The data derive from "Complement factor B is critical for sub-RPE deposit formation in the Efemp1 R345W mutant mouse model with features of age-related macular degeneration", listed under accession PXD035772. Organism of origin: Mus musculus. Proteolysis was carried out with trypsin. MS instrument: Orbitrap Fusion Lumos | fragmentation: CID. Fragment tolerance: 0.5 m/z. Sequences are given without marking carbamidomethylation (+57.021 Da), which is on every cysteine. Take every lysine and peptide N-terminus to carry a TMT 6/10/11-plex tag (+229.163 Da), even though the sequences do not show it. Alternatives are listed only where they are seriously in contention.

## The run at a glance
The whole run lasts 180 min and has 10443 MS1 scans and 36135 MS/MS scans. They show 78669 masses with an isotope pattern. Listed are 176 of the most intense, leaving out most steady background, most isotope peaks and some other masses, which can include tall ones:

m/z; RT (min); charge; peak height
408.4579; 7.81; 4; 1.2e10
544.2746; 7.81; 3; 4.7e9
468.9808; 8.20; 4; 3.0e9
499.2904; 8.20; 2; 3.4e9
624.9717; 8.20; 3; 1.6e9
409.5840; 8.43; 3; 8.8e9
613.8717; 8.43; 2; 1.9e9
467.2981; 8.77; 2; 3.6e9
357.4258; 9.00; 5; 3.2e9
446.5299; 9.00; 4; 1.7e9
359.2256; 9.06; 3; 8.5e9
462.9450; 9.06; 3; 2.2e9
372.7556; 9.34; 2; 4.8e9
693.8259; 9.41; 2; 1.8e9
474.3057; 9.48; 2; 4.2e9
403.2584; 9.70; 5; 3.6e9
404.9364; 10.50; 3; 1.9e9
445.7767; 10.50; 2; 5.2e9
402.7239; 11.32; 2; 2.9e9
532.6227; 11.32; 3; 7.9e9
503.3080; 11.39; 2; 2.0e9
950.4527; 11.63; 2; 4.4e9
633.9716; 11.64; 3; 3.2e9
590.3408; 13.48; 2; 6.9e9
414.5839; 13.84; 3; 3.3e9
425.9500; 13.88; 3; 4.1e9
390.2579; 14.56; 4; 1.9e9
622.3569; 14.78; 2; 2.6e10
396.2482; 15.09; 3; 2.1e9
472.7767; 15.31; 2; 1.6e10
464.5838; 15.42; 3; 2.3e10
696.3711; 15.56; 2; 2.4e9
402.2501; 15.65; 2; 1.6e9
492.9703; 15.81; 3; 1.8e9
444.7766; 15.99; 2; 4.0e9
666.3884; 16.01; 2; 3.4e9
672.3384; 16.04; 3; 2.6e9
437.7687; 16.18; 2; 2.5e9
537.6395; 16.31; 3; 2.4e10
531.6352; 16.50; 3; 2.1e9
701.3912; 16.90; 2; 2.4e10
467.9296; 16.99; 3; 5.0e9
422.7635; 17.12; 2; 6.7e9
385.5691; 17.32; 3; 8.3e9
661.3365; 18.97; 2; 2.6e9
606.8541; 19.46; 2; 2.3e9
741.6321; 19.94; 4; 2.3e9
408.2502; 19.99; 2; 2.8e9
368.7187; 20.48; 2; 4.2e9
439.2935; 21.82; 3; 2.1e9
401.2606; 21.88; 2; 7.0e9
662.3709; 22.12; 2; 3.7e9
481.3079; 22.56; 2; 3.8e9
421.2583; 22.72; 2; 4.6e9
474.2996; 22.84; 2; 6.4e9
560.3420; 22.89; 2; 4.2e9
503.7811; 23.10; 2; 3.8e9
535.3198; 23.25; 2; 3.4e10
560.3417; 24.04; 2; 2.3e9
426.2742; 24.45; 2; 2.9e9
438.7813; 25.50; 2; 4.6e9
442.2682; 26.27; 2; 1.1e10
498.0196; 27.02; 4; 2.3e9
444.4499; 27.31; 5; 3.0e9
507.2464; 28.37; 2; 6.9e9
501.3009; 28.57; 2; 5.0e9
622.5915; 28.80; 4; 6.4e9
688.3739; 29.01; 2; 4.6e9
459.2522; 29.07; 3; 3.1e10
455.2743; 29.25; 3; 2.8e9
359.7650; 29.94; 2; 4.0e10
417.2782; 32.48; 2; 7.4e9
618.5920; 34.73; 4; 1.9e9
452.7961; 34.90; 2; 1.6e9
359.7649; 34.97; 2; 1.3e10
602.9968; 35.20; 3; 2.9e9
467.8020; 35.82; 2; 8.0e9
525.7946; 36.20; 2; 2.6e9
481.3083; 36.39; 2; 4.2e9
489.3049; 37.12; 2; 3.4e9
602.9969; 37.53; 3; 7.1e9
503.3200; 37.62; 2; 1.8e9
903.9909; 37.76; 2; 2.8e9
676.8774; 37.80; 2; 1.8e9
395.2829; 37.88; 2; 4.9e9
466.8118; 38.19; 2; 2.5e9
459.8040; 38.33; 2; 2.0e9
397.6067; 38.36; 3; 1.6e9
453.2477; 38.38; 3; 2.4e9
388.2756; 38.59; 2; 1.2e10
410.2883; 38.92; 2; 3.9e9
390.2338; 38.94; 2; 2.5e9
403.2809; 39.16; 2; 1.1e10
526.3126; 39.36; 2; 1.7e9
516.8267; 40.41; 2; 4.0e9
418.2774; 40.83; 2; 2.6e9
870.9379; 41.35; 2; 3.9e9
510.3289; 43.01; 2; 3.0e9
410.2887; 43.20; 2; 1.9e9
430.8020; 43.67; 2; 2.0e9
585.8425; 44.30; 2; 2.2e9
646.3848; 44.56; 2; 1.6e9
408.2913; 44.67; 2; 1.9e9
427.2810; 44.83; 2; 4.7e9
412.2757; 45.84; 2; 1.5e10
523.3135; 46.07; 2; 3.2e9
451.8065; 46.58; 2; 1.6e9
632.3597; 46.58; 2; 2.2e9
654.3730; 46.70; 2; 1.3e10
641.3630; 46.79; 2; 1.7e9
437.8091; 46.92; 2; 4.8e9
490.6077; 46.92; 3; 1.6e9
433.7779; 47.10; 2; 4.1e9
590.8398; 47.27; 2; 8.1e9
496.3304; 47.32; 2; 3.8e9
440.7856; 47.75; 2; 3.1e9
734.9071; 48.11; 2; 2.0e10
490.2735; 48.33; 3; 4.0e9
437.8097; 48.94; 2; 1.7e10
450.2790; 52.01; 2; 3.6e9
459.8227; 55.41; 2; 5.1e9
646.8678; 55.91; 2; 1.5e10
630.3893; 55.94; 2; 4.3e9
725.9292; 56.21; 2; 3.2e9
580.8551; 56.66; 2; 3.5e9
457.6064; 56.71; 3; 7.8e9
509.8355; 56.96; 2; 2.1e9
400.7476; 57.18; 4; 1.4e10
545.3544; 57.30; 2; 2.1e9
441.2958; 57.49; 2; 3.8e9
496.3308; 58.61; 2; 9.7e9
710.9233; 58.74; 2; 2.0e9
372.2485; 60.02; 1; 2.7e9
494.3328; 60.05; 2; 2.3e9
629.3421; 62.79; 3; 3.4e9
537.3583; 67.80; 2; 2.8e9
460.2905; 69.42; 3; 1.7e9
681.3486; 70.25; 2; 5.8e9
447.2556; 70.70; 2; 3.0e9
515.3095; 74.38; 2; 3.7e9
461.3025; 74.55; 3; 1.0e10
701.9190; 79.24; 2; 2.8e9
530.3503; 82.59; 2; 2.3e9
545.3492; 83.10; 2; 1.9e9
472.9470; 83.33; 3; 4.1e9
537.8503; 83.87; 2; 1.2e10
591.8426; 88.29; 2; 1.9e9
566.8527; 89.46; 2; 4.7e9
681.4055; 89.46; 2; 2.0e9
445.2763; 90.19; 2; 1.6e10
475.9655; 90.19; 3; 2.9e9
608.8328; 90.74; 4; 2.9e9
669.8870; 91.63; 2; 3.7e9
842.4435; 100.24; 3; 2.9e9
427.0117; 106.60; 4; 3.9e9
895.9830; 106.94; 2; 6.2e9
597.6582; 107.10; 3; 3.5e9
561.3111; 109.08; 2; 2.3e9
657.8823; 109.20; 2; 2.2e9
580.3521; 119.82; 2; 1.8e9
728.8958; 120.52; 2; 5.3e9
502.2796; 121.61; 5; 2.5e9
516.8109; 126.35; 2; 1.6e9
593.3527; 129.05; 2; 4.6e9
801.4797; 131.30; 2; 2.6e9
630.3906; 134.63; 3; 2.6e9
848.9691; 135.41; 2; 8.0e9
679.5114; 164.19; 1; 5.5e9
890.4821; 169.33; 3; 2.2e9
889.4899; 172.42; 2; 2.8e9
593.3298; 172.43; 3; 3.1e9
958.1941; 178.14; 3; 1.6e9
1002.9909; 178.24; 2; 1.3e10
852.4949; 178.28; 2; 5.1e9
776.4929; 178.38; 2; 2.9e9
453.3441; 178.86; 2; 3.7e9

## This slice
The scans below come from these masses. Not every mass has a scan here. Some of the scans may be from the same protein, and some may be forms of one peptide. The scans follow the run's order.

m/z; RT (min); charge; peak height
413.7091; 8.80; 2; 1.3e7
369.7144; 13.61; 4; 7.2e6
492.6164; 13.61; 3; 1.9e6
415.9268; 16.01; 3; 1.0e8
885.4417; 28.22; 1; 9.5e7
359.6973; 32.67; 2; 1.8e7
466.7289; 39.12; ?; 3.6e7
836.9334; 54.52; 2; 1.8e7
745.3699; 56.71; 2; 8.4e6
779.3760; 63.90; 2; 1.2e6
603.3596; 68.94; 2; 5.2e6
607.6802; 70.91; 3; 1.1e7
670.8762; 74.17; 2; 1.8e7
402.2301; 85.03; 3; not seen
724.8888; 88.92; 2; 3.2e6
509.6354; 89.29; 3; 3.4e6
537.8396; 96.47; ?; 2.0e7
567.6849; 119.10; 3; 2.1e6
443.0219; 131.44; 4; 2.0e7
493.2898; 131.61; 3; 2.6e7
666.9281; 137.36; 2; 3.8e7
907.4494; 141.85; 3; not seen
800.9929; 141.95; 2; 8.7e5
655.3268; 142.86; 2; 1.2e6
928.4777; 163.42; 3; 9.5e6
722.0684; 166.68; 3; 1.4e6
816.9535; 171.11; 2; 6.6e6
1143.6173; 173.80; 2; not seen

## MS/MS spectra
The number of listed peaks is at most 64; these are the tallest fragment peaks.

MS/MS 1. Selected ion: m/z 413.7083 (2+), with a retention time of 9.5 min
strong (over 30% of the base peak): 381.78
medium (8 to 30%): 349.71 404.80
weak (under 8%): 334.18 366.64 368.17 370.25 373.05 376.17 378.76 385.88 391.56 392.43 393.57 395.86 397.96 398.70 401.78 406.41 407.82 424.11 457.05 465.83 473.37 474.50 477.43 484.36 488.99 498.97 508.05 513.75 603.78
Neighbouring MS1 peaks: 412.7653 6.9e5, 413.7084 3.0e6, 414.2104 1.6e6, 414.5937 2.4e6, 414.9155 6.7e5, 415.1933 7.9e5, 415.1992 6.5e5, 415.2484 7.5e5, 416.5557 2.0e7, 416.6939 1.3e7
Fragment assignments: -
Suggested sequence: not identified

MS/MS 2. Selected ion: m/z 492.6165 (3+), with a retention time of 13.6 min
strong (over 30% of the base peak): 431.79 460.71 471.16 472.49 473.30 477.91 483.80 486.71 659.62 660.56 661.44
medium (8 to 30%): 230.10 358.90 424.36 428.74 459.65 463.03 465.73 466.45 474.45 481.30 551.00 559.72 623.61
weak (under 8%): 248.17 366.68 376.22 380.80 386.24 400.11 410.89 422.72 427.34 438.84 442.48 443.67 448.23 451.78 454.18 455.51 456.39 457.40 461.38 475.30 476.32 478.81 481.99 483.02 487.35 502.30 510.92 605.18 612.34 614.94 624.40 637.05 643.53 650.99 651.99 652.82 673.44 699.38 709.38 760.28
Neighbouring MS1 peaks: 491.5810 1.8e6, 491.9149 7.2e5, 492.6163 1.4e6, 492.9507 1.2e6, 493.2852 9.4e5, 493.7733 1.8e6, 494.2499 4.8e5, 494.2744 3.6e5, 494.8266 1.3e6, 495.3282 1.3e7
Fragment assignments:
ion	m/z
y1 +K	376.22
y4²⁺ +SRP	358.90
y6²⁺ +TH	477.91
y7²⁺ +Y	559.72
b4	760.28
b5²⁺ +S	424.36
b7²⁺ +RP	551.00
precursor-H2O³⁺	486.71
Suggested sequence: EYTHSRPK
Match probability: 0.99
Alternative assignments: n/a
Protein: Tumor necrosis factor alpha-induced protein 8-like protein 2 (Tnfaip8l2, Q9D8Y7)

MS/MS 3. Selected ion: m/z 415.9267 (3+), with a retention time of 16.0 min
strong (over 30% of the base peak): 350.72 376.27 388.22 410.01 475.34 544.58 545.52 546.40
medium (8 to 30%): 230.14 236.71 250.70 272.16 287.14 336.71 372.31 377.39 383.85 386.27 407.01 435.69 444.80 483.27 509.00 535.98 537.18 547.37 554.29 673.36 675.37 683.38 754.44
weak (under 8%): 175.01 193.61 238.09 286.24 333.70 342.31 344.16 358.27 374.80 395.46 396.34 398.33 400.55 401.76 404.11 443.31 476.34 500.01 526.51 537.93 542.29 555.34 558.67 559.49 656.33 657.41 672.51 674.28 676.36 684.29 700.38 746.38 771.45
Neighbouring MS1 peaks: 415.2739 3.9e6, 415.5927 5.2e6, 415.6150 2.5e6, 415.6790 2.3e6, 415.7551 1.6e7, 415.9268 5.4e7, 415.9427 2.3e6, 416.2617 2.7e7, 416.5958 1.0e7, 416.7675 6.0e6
Fragment assignments:
ion	m/z
y1 +K	376.27
y2 +V	475.34
y3 +A	546.40
y4 +E	675.37
y5 +A	746.38
b2²⁺ +RN	250.70
b4 +AE	700.38
b4²⁺	350.72
b5 +A	771.45
b6²⁺ +V	435.69
b2-NH3	483.27
b3-NH3	554.29
b1 or b5²⁺	386.27
precursor-H2O³⁺	410.01
y1 M+1	377.39
y2 M+1	476.34
y3 M+1	547.37
b3-NH3 M+1	555.34
Suggested sequence: RNAEAVK
Match probability: 0.99
Alternative assignments: n/a
Protein: Myosin-2 (Myh2, G3UW82) (or a close relative)

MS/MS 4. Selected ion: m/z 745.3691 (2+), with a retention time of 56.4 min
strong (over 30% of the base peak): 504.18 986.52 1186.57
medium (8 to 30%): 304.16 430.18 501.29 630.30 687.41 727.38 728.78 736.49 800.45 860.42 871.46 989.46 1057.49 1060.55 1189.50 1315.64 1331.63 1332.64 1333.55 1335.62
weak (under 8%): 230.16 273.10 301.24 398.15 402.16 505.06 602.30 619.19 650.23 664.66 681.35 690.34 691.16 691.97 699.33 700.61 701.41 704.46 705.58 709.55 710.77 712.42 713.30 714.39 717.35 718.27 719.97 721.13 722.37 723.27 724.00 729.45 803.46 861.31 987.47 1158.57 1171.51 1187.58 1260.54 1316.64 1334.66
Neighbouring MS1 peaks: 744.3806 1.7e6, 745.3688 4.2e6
Fragment assignments:
ion	m/z
y2 +ER	304.16
y4 +AE	504.18
y5 +D	619.19
y6 +A	690.34
y7 +L	803.46
y8 +G	860.42
y9 +E	989.46
y10 +A	1060.55
y11 +E	1189.50
b1 +A	301.24
b2 +E	430.18
b3 +A	501.29
b4 +E	630.30
b5 +G	687.41
b6 +L	800.45
b7 +A	871.46
b8 +D	986.52
b9 +A	1057.49
b10 +E	1186.57
b11 +E	1315.64
y11-H2O	1171.51
a10	1158.57
precursor-H2O²⁺	736.49
y4 M+1	505.06
y8 M+1	861.31
b8 M+1	987.47
b10 M+1	1187.58
b11 M+1	1316.64
Suggested sequence: AEAEGLADAEER
Match probability: 0.99
Alternative assignments: n/a
Protein: Myosin-2 (Myh2, G3UW82)

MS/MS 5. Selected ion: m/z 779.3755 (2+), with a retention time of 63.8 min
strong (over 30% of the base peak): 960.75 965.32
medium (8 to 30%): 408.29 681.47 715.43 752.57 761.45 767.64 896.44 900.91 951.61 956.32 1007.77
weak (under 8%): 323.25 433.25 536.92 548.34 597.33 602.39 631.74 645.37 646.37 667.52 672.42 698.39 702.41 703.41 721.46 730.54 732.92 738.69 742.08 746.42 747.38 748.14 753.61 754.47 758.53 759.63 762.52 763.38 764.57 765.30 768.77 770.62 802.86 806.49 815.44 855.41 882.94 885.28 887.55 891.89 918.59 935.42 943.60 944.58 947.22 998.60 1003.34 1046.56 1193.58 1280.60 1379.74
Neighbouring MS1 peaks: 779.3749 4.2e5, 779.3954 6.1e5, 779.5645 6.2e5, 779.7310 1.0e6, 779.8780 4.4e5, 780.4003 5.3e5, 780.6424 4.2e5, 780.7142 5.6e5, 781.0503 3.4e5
Fragment assignments:
ion	m/z
y8	956.32
b4	602.39
b5 +T	703.41
b7 +TN	918.59
b8 +Q	1046.56
b9 +M(+15.99)	1193.58
b10 +S	1280.60
b11 +V	1379.74
Suggested sequence: TGTLTTNQM(+15.99)SVC
Match probability: 0.90
Alternative assignments: n/a
Protein: Sarcoplasmic/endoplasmic reticulum calcium ATPase 1 (Atp2a1, Q8R429) (or a close relative)

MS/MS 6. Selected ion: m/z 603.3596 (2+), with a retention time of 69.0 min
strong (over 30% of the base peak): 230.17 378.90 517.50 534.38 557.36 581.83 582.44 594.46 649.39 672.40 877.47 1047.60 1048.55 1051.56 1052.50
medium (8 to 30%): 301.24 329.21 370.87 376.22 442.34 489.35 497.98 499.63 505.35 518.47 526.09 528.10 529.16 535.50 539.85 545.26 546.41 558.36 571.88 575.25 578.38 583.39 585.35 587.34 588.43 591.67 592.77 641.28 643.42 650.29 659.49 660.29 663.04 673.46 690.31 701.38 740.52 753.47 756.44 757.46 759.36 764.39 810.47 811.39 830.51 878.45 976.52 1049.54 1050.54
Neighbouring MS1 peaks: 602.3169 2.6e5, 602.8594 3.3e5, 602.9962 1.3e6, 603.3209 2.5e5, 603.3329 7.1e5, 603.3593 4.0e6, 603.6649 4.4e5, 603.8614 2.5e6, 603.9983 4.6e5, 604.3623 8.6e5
Fragment assignments:
ion	m/z
y1 +K	376.22
y3 +SA	534.38
y4 +D	649.39
y5 +D	764.39
y6 +L	877.47
b1 +V	329.21
b2 +L	442.34
b3 +D	557.36
b4 +D	672.40
b5 +S	759.36
b6 +A	830.51
a1	301.24
precursor-H2O²⁺	594.46
y3 M+1	535.50
b3 M+1	558.36
y4 M+1	650.29
b4 M+1	673.46
y6 M+1	878.45
Suggested sequence: VLDDSAK
Match probability: 0.99
Alternative assignments: n/a
Protein: Sarcoplasmic/endoplasmic reticulum calcium ATPase 1 (Atp2a1, Q8R429)

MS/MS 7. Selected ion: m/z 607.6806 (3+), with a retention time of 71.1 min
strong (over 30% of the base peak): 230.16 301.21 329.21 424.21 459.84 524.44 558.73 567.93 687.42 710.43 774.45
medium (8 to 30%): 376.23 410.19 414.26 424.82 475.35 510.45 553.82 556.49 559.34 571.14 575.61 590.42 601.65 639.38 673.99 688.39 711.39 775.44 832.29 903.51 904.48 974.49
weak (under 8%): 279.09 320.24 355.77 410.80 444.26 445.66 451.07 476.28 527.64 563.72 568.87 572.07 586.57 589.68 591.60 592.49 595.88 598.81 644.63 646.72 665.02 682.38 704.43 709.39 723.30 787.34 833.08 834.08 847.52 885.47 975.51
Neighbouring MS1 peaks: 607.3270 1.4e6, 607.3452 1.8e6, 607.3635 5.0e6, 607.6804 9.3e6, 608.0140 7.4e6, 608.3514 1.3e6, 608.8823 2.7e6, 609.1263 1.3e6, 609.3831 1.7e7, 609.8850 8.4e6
Fragment assignments:
ion	m/z
y1 +K	376.23
y2 +V	475.35
y3 +D	590.42
y4 +P	687.42
y5 +S	774.45
y6 +E	903.51
y7 +A	974.49
y8²⁺ +H	556.49
y11²⁺ +PQA	704.43
b1 +A	301.21
b2 +L	414.26
b4 +PQ	639.38
b5 +A	710.43
b6 +H	847.52
b6²⁺	424.21
b7²⁺ +A	459.84
b8²⁺ +E	524.44
b9²⁺ +S	567.93
b11²⁺ +PD	673.99
b12²⁺ +V	723.30
y6-H2O	885.47
precursor-H2O³⁺	601.65
y2 M+1	476.28
y4 M+1	688.39
b5 M+1	711.39
y5 M+1	775.44
y6 M+1	904.48
y7 M+1	975.51
Suggested sequence: ALPQAHAESPDVK
Match probability: 0.99
Alternative assignments: n/a
Protein: Spectrin beta chain, non-erythrocytic 1 (Sptbn1, Q62261)

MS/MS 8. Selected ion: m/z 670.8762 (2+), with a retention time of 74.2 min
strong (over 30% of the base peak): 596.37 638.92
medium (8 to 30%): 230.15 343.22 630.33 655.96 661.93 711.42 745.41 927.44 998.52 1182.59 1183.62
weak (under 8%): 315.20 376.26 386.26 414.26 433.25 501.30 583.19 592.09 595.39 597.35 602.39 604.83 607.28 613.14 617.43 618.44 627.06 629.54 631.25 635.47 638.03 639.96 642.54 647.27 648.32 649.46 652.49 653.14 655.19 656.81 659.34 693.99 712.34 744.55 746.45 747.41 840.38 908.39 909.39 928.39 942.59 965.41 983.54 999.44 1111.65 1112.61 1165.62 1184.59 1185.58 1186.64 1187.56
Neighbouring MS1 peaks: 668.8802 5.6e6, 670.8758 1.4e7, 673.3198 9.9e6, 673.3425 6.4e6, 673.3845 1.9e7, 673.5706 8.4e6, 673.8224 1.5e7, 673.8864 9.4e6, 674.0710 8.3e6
Fragment assignments:
ion	m/z
y1 +K	376.26
y2 +G	433.25
y3 +Y	596.37
y4 +D	711.42
y5 +E	840.38
y6 +S	927.44
y7 +A	998.52
b1 +L	343.22
b2 +A	414.26
b3 +S	501.30
b4 +E	630.33
b5 +D	745.41
b6 +Y	908.39
b7 +G	965.41
a1	315.20
a2	386.26
precursor-H2O²⁺	661.93
y3 M+1	597.35
b4 M+1	631.25
y4 M+1	712.34
b5 M+1	746.45
y6 M+1	928.39
y7 M+1	999.44
Suggested sequence: LASEDYGK
Match probability: 0.99
Alternative assignments: n/a
Protein: Spectrin alpha chain, non-erythrocytic 1 (Sptan1, P16546)

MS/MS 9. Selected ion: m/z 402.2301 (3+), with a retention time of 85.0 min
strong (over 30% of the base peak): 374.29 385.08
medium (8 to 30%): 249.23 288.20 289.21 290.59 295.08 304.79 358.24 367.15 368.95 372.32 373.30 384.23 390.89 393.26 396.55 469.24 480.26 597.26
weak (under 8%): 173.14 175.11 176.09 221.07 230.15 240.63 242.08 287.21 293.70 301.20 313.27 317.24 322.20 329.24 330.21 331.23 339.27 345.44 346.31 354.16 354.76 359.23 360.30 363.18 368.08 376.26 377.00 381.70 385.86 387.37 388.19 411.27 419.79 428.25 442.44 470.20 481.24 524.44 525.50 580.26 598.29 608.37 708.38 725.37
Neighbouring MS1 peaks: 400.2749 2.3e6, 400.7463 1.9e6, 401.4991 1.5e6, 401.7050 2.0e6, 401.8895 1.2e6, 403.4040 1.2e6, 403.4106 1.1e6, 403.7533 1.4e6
Fragment assignments:
ion	m/z
y1 +R	175.11
y2 +F	322.20
y3 +F	469.24
y4 +Q	597.26
y5 +Q	725.37
y5²⁺	363.18
y6²⁺ +L	419.79
b1 +H	367.15
b2 +L	480.26
b3 +Q	608.37
b3²⁺	304.79
b4²⁺ +Q	368.95
precursor-H2O³⁺	396.55
b1 M+1	368.08
y3 M+1	470.20
b2 M+1	481.24
y4 M+1	598.29
Suggested sequence: HLQQFFR
Match probability: 0.99
Alternative assignments: n/a
Protein: Spectrin alpha chain, non-erythrocytic 1 (Sptan1, P16546)

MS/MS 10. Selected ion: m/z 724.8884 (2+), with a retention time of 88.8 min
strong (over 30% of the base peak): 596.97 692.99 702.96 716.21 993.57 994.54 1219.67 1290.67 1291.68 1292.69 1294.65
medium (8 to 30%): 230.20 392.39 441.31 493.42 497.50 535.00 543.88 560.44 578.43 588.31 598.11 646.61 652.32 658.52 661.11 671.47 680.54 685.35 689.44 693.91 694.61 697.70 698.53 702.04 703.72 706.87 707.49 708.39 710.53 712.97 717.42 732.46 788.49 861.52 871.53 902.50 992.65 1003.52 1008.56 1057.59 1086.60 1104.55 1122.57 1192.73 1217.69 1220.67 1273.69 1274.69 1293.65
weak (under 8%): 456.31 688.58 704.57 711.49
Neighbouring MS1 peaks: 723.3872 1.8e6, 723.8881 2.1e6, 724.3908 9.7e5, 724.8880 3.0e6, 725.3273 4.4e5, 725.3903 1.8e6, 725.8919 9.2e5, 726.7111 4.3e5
Fragment assignments:
ion	m/z
y7	732.46
y8 +E	861.52
y9 +F	1008.56
y10 +N	1122.57
b2 +PN	441.31
b3 +F	588.31
b4 +E	717.42
b5 +A	788.49
b6 +N	902.50
b7 +T	1003.52
b8 +T	1104.55
b9 +I	1217.69
b10 +G	1274.69
b8-H2O	1086.60
a3	560.44
a4	689.44
precursor-H2O²⁺	716.21
Suggested sequence: PNFEANTTIGR
Match probability: 0.99
Alternative assignments: n/a
Protein: Peroxiredoxin-6 (Prdx6, O08709)

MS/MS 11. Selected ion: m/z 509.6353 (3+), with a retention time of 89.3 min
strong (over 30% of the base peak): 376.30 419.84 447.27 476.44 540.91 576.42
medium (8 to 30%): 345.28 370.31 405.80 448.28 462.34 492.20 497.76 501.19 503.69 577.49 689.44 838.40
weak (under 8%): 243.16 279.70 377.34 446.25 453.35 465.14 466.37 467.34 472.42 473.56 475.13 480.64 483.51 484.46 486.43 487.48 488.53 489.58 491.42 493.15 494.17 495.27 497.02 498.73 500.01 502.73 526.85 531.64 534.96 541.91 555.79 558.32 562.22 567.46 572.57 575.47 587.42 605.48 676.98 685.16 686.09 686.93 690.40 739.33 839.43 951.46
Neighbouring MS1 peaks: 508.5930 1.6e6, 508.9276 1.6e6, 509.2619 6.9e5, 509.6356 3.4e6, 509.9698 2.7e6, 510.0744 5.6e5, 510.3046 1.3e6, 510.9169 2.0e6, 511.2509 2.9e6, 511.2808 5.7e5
Fragment assignments:
ion	m/z
y1 +K	376.30
y2 +A	447.27
y4 +LE	689.44
y4²⁺	345.28
b5	739.33
b5²⁺	370.31
b6 +V	838.40
b6²⁺	419.84
b7 +L	951.46
b7²⁺	476.44
b8²⁺ +E	540.91
y3-H2O	558.32
y3 or b9²⁺	576.42
precursor-H2O³⁺	503.69
y1 M+1	377.34
y2 M+1	448.28
y4 M+1	690.40
b6 M+1	839.43
Suggested sequence: HTVGDVLEAK
Match probability: 0.99
Alternative assignments: n/a
Protein: Inosine-5'-monophosphate dehydrogenase (Impdh1, F7DEU6)

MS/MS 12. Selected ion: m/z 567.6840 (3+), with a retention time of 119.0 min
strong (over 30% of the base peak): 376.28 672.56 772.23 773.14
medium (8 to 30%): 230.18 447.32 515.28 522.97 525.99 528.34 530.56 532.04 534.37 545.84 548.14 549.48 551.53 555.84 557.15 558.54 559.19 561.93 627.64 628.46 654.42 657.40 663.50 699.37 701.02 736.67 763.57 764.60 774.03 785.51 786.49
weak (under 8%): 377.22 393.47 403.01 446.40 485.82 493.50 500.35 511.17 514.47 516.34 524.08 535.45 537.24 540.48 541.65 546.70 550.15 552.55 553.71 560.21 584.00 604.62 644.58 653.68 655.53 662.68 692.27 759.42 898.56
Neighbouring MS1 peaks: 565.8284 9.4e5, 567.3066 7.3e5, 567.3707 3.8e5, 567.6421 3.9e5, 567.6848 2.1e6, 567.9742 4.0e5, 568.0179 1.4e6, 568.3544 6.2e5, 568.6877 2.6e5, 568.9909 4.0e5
Fragment assignments:
ion	m/z
y1 +K	376.28
y7²⁺	522.97
y10²⁺ +NLE	701.02
b3 +ANL	528.34
b4 +E	657.40
b5 +Q	785.51
b6 +L	898.56
b7²⁺ +S	493.50
b10²⁺ +AIR	663.50
y2-NH3	515.28
y3-NH3	628.46
b10-H2O²⁺	654.42
a3	500.35
precursor-H2O³⁺	561.93
y1 M+1	377.22
Suggested sequence: ANLEQLSAIRK
Match probability: 0.99
Alternative assignments: n/a
Protein: Spectrin beta chain, non-erythrocytic 1 (Sptbn1, Q62261)

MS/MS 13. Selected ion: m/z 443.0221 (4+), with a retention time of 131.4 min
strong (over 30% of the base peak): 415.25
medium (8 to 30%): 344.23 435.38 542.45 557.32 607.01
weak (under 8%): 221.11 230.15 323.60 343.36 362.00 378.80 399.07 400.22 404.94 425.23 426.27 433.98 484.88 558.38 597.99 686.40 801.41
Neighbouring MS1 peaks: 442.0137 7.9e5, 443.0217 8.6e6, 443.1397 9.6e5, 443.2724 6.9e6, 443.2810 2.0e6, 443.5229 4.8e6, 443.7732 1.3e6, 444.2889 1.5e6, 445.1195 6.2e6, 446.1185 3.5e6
Fragment assignments:
ion	m/z
y4²⁺	378.80
y5²⁺ +I	435.38
y6²⁺ +V	484.88
y7²⁺ +D	542.45
y7³⁺	362.00
y8²⁺ +E	607.01
y8³⁺	404.94
b1 +I	343.36
b3 +TL	557.32
b4 +E	686.40
b5 +D	801.41
y8-H2O²⁺	597.99
b3 M+1	558.38
Suggested sequence: ITLEDVISHRK
Match probability: 0.99
Alternative assignments: n/a
Protein: Ras GTPase-activating-like protein IQGAP2 (Iqgap2, Q3UQ44)

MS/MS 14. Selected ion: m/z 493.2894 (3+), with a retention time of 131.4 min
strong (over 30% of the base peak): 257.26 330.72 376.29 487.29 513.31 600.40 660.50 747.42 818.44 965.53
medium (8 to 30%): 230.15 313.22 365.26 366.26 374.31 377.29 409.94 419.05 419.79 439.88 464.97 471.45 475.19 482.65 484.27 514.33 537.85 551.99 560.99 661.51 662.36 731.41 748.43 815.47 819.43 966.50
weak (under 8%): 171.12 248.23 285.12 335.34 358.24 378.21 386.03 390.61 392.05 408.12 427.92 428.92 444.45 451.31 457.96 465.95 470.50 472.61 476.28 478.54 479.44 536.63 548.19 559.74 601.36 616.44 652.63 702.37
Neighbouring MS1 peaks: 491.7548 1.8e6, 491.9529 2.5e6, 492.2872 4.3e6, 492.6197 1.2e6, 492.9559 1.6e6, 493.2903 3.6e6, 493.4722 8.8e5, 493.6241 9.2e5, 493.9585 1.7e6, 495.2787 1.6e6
Fragment assignments:
ion	m/z
y1 +K	376.29
y2 +H	513.31
y2²⁺	257.26
y3 +F	660.50
y3²⁺	330.72
y4 +A	731.41
y4²⁺	366.26
y5²⁺ +F	439.88
y7²⁺ +EL	560.99
b2 +QE	487.29
b3 +L	600.40
b4 +F	747.42
b5 +A	818.44
b5²⁺	409.94
b6 +F	965.53
b4-H2O²⁺	365.26
b4²⁺ or y7³⁺	374.31
b7²⁺ or y7-H2O²⁺	551.99
y1 M+1	377.29
y2 M+1	514.33
b3 M+1	601.36
y3 M+1	661.51
b4 M+1	748.43
b5 M+1	819.43
b6 M+1	966.50
Suggested sequence: QELFAFHK
Match probability: 0.99
Alternative assignments: n/a
Protein: Lethal(2) giant larvae protein homolog 1 (Llgl1, Q80Y17)

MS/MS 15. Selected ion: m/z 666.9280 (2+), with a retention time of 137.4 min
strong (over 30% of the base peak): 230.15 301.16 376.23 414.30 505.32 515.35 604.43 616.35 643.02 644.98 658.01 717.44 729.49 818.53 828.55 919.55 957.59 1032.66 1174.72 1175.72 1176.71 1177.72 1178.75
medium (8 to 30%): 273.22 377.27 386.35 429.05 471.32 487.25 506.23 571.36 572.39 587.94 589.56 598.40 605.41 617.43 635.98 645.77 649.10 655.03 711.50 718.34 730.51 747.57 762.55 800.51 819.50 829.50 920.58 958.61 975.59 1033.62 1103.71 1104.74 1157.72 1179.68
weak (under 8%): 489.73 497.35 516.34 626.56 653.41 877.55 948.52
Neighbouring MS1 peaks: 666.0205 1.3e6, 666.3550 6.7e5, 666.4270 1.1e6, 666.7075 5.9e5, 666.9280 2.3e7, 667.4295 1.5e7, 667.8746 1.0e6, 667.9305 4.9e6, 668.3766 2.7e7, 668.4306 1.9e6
Fragment assignments:
ion	m/z
y1 +K	376.23
y2 +E	505.32
y3 +V	604.43
y4 +L	717.44
y5 +T	818.53
y6 +T	919.55
y7 +L	1032.66
b1 +A	301.16
b2 +L	414.30
b3 +T	515.35
b4 +T	616.35
b5 +L	729.49
b6 +V	828.55
b7 +E	957.59
b3-H2O	497.35
b4-H2O	598.40
b5-H2O	711.50
a1	273.22
a2	386.35
a3 or y2-H2O	487.25
y5-H2O or a6	800.51
precursor-H2O²⁺	658.01
y1 M+1	377.27
y2 M+1	506.23
b3 M+1	516.34
y3 M+1	605.41
b4 M+1	617.43
y4 M+1	718.34
b5 M+1	730.51
y5 M+1	819.50
b6 M+1	829.50
y6 M+1	920.58
b7 M+1	958.61
y7 M+1	1033.62
Suggested sequence: ALTTLVEK
Match probability: 0.99
Alternative assignments: n/a
Protein: Sarcoplasmic/endoplasmic reticulum calcium ATPase 1 (Atp2a1, Q8R429)

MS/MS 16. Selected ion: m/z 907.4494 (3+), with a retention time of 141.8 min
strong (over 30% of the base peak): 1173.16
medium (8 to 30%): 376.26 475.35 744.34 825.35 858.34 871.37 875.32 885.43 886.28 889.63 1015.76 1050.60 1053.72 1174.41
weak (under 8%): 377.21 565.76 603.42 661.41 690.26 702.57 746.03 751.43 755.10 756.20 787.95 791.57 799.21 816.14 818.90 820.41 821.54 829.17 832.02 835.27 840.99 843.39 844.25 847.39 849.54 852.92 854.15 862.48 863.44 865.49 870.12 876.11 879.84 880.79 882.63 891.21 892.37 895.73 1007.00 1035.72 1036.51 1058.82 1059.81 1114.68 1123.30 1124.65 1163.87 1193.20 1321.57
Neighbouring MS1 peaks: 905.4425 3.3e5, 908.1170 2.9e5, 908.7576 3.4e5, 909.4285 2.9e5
Fragment assignments:
ion	m/z
y1 +K	376.26
y2 +V	475.35
y3 +Q	603.42
y5 +TS	791.57
y7 +FD	1053.72
y8 +A	1124.65
b10	1321.57
b10²⁺	661.41
b17²⁺	1015.76
b20²⁺ +SQV	1173.16
b14-H2O²⁺	825.35
b18-H2O²⁺	1050.60
y1 M+1	377.21
Suggested sequence: DLN(+0.98)SQADSLM(+15.99)TSSAFDTSQVK
Match probability: 0.60
Alternative assignments: DLNSQ(+0.98)ADSLM(+15.99)TSSAFDTSQVK, probability 0.25
The doubt is over which residue is modified.
Protein: Spectrin alpha chain, non-erythrocytic 1 (Sptan1, P16546)

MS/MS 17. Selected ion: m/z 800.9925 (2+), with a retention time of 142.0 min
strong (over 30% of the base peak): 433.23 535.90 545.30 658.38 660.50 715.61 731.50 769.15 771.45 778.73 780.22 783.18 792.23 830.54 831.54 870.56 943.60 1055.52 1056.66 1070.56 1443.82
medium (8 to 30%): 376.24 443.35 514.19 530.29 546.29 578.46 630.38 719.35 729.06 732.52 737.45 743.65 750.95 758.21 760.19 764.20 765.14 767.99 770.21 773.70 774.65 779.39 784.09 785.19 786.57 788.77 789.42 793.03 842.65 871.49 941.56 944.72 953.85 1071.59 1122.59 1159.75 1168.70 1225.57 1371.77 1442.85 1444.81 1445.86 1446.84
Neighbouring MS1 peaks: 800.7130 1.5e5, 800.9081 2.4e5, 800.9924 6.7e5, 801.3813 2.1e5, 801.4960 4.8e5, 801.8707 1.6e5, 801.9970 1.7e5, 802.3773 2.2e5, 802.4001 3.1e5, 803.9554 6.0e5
Fragment assignments:
ion	m/z
y1 +K	376.24
y2 +G	433.23
y4 +NL	660.50
y5 +A	731.50
y6 +V	830.54
y7 +I	943.60
y8 +L	1056.66
b3 +SNN	545.30
b4 +L	658.38
b5 +I	771.45
b6 +V	870.56
b7 +A	941.56
b8 +N	1055.52
b9 +L	1168.70
b10 +G	1225.57
a4	630.38
precursor-H2O²⁺	792.23
y5 M+1	732.52
y6 M+1	831.54
b6 M+1	871.49
y7 M+1	944.72
Suggested sequence: SNNLIVANLGK
Match probability: 0.99
Alternative assignments: n/a
Protein: Vacuolar protein sorting 13D (Vps13d, B1ART2)

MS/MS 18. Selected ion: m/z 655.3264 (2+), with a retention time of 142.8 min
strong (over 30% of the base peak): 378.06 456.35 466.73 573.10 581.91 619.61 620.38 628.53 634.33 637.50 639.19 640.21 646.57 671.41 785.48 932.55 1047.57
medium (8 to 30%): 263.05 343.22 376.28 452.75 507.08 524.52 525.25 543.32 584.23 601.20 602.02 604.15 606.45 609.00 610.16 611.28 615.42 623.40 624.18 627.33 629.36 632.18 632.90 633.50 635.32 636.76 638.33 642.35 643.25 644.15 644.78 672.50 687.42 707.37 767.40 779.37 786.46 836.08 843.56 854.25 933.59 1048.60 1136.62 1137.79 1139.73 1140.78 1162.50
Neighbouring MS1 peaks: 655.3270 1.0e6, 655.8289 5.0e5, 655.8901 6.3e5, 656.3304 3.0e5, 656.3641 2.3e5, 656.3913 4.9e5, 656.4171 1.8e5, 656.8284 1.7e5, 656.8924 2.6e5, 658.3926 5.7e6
Fragment assignments:
ion	m/z
y2 +DE	263.05
y3 +D	378.06
y5 +NF	639.19
y7 +SQ	854.25
b1 +L	343.22
b2 +L	456.35
b3 +S	543.32
b4 +Q	671.41
b5 +N	785.48
b6 +F	932.55
b7 +D	1047.57
b8 +D	1162.50
y4 or b3-H2O	525.25
b5-H2O or y6	767.40
precursor-H2O²⁺	646.57
b4 M+1	672.50
b5 M+1	786.46
b6 M+1	933.59
b7 M+1	1048.60
Suggested sequence: LLSQNFDDE
Match probability: 0.99
Alternative assignments: n/a
Protein: UV excision repair protein RAD23 homolog A (Rad23a, P54726)

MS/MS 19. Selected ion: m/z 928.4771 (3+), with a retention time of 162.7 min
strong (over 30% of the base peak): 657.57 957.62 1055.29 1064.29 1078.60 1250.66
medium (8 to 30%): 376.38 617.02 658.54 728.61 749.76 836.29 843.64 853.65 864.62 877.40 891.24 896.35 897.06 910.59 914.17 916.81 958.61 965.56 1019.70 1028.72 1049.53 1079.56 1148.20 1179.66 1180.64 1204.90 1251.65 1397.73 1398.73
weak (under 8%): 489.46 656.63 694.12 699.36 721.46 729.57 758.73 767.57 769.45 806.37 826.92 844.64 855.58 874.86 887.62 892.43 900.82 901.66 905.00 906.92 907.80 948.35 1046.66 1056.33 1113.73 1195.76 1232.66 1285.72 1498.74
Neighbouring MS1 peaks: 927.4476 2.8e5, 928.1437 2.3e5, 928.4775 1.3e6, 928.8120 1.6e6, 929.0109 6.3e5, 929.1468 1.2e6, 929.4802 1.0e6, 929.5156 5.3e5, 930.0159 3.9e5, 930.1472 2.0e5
Fragment assignments:
ion	m/z
y1 +K	376.38
y2 +L	489.46
y4 +PA	657.57
y5 +A	728.61
y6 +D	843.64
y7 +N	957.62
y11	1285.72
y12²⁺ +T	694.12
y13²⁺ +M(+15.99)	767.57
y15²⁺ +TA	853.65
b4	721.46
b6 +DE	965.56
b7 +I	1078.60
b8 +T	1179.66
b9 +A	1250.66
b10 +M(+15.99)	1397.73
b11 +T	1498.74
b11²⁺	749.76
b13²⁺ +GD	836.29
b14²⁺ +G	864.62
b15²⁺ +V	914.17
b17²⁺ +ND	1028.72
b18²⁺ +A	1064.29
b21²⁺ +PAL	1204.90
b9-H2O	1232.66
b12-H2O²⁺	769.45
b13-H2O²⁺	826.92
b14-H2O²⁺	855.58
b15-H2O²⁺	905.00
b17-H2O²⁺	1019.70
b18-H2O²⁺	1055.29
b21-H2O²⁺	1195.76
b20²⁺ or y20-H2O²⁺	1148.20
y4 M+1	658.54
y5 M+1	729.57
y6 M+1	844.64
y7 M+1	958.61
b7 M+1	1079.56
b8 M+1	1180.64
b9 M+1	1251.65
b10 M+1	1398.73
Suggested sequence: LQSYDEITAM(+15.99)TGDGVNDAPALK
Match probability: 0.99
Alternative assignments: n/a
Protein: Sarcoplasmic/endoplasmic reticulum calcium ATPase 1 (Atp2a1, Q8R429)

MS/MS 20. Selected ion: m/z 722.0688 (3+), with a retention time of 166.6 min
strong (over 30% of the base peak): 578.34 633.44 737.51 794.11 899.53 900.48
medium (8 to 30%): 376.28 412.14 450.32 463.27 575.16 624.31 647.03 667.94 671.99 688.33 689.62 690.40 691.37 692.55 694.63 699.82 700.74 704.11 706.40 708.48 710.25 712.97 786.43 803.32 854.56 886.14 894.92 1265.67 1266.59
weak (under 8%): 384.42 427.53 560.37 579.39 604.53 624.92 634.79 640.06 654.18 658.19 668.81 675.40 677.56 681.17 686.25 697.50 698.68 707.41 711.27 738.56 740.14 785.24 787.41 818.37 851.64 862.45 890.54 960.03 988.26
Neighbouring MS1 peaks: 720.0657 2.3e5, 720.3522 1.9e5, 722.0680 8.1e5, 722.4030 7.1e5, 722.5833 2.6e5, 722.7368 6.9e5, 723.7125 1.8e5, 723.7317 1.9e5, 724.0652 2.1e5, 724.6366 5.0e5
Fragment assignments:
ion	m/z
y1 +K	376.28
y2 +S	463.27
y3 +D	578.34
y4 +I	691.37
y5 +Y	854.56
y9	1265.67
y9²⁺	633.44
b6	786.43
b7 +I	899.53
b7²⁺	450.32
b12²⁺	737.51
b13²⁺ +I	794.11
b14²⁺ +D	851.64
b15²⁺ +S	894.92
y3-H2O	560.37
y9-H2O²⁺	624.31
b5-H2O	697.50
b11-H2O²⁺	647.03
b15-H2O²⁺	886.14
y3 M+1	579.39
y4 M+1	692.55
b6 M+1	787.41
b7 M+1	900.48
y9 M+1	1266.59
Suggested sequence: VLN(+0.98)ASAIPEGQYIDSK
Match probability: 0.85
Alternative assignments: n/a
Protein: Myosin-2 (Myh2, G3UW82)

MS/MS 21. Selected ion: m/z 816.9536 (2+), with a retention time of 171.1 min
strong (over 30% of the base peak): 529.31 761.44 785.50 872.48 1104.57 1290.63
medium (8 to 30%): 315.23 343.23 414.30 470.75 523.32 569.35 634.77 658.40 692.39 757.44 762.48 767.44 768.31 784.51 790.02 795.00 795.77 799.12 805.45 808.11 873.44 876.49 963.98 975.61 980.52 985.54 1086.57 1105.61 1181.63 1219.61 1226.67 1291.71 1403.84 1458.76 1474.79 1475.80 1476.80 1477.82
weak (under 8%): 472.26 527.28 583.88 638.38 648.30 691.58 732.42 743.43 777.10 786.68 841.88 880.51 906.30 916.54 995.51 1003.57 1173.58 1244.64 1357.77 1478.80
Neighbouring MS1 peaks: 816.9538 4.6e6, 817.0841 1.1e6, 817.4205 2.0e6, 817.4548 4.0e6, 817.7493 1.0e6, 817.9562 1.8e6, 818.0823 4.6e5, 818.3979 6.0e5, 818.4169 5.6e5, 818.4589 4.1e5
Fragment assignments:
ion	m/z
y6	648.30
y7 +L	761.44
y8 +D	876.49
y9 +V	975.61
y10 +E	1104.57
y11 +D	1219.61
y12 +A	1290.63
b1 +I	343.23
b2 +A	414.30
b3 +D	529.31
b4 +E	658.40
b5 +V	757.44
b6 +D	872.48
b7 +L	985.54
b8 +T	1086.57
b9 +S	1173.58
b10 +A	1244.64
b11 +L	1357.77
b12 +T	1458.76
y7-H2O	743.43
b10-H2O	1226.67
a1	315.23
precursor-H2O²⁺	808.11
y7 M+1	762.48
b6 M+1	873.44
y10 M+1	1105.61
y12 M+1	1291.71
Suggested sequence: IADEVDLTSALTR
Match probability: 0.99
Alternative assignments: n/a
Protein: Inosine-5'-monophosphate dehydrogenase (Impdh1, F7DEU6)

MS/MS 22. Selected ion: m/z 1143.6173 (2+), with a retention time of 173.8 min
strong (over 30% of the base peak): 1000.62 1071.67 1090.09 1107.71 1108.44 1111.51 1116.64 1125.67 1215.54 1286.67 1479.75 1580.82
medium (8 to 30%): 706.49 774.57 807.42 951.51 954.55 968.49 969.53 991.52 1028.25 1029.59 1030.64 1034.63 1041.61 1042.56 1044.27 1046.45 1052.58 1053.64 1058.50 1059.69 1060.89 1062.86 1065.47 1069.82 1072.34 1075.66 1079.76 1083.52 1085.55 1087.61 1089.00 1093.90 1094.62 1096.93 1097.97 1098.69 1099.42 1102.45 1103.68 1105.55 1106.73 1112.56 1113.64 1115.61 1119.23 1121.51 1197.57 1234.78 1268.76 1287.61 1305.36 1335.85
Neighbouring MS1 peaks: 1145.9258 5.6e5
Fragment assignments:
ion	m/z
y5	774.57
y7 +PE	1000.62
y8 +A	1071.67
y9 +Y	1234.78
y10 +T	1335.85
y12 +GS	1479.75
y13 +T	1580.82
b4	706.49
b5 +T	807.42
b7 +GS	951.51
b8 +T	1052.58
b9 +Y	1215.54
b10 +A	1286.67
b8-H2O	1034.63
b9-H2O	1197.57
b10 M+1	1287.61
Suggested sequence: EFSITGSTYAPEGEVLK
Match probability: 0.90
Alternative assignments: n/a
Protein: Sarcoplasmic/endoplasmic reticulum calcium ATPase 1 (Atp2a1, Q8R429)

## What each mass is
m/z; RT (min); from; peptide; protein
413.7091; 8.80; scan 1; not assigned; -
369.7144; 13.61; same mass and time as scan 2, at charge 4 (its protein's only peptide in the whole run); EYTHSRPK; Tnfaip8l2 (rests on one peptide)
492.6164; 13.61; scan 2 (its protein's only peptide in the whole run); EYTHSRPK; Tnfaip8l2 (rests on one peptide)
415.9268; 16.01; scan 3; RNAEAVK; Myh2 (or a close relative)
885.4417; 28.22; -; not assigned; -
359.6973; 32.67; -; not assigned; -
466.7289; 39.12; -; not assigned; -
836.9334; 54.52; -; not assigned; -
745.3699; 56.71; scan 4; AEAEGLADAEER; Myh2
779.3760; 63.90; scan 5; TGTLTTNQM(+15.99)SVC; Atp2a1 (or a close relative)
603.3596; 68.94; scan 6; VLDDSAK; Atp2a1
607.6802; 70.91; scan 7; ALPQAHAESPDVK; Sptbn1
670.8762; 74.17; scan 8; LASEDYGK; Sptan1
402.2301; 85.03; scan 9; HLQQFFR; Sptan1
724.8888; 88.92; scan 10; PNFEANTTIGR; Prdx6
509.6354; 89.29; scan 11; HTVGDVLEAK; Impdh1
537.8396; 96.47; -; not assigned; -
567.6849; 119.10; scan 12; ANLEQLSAIRK; Sptbn1
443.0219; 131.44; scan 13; ITLEDVISHRK; Iqgap2
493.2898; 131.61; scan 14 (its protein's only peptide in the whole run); QELFAFHK; Llgl1 (rests on one peptide)
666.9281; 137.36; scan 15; ALTTLVEK; Atp2a1
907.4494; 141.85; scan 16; DLN(+0.98)SQADSLM(+15.99)TSSAFDTSQVK (site uncertain); Sptan1
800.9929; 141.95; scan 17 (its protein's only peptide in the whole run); SNNLIVANLGK; Vps13d (rests on one peptide)
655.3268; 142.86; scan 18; LLSQNFDDE; Rad23a
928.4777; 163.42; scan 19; LQSYDEITAM(+15.99)TGDGVNDAPALK; Atp2a1
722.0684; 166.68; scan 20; VLN(+0.98)ASAIPEGQYIDSK; Myh2
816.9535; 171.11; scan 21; IADEVDLTSALTR; Impdh1
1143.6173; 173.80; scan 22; EFSITGSTYAPEGEVLK; Atp2a1

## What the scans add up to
- Scans 3, 4 and 20: 3 peptides of Myosin-2 (Myh2, G3UW82). These scans cover residues 731-746, 900-911 and 1839-1845 of its 1942 residues. 1 of the peptides could also come from a close relative.
- Scans 5, 6, 15, 19 and 22: 5 peptides of Sarcoplasmic/endoplasmic reticulum calcium ATPase 1 (Atp2a1, Q8R429). These scans cover residues 353-364, 381-397, 444-451, 577-583 and 691-712 of its 994 residues. 1 of the peptides could also come from a close relative.
- Scans 7 and 12: 2 peptides of Spectrin beta chain, non-erythrocytic 1 (Sptbn1, Q62261). These scans cover residues 727-737 and 809-821 of its 2363 residues.
- Scans 8, 9 and 16: 3 peptides of Spectrin alpha chain, non-erythrocytic 1 (Sptan1, P16546). These scans cover residues 574-580, 1681-1688 and 1716-1736 of its 2472 residues.
- Scans 11 and 21: 2 peptides of Inosine-5'-monophosphate dehydrogenase (Impdh1, F7DEU6). These scans cover residues 69-81 and 149-158 of its 538 residues.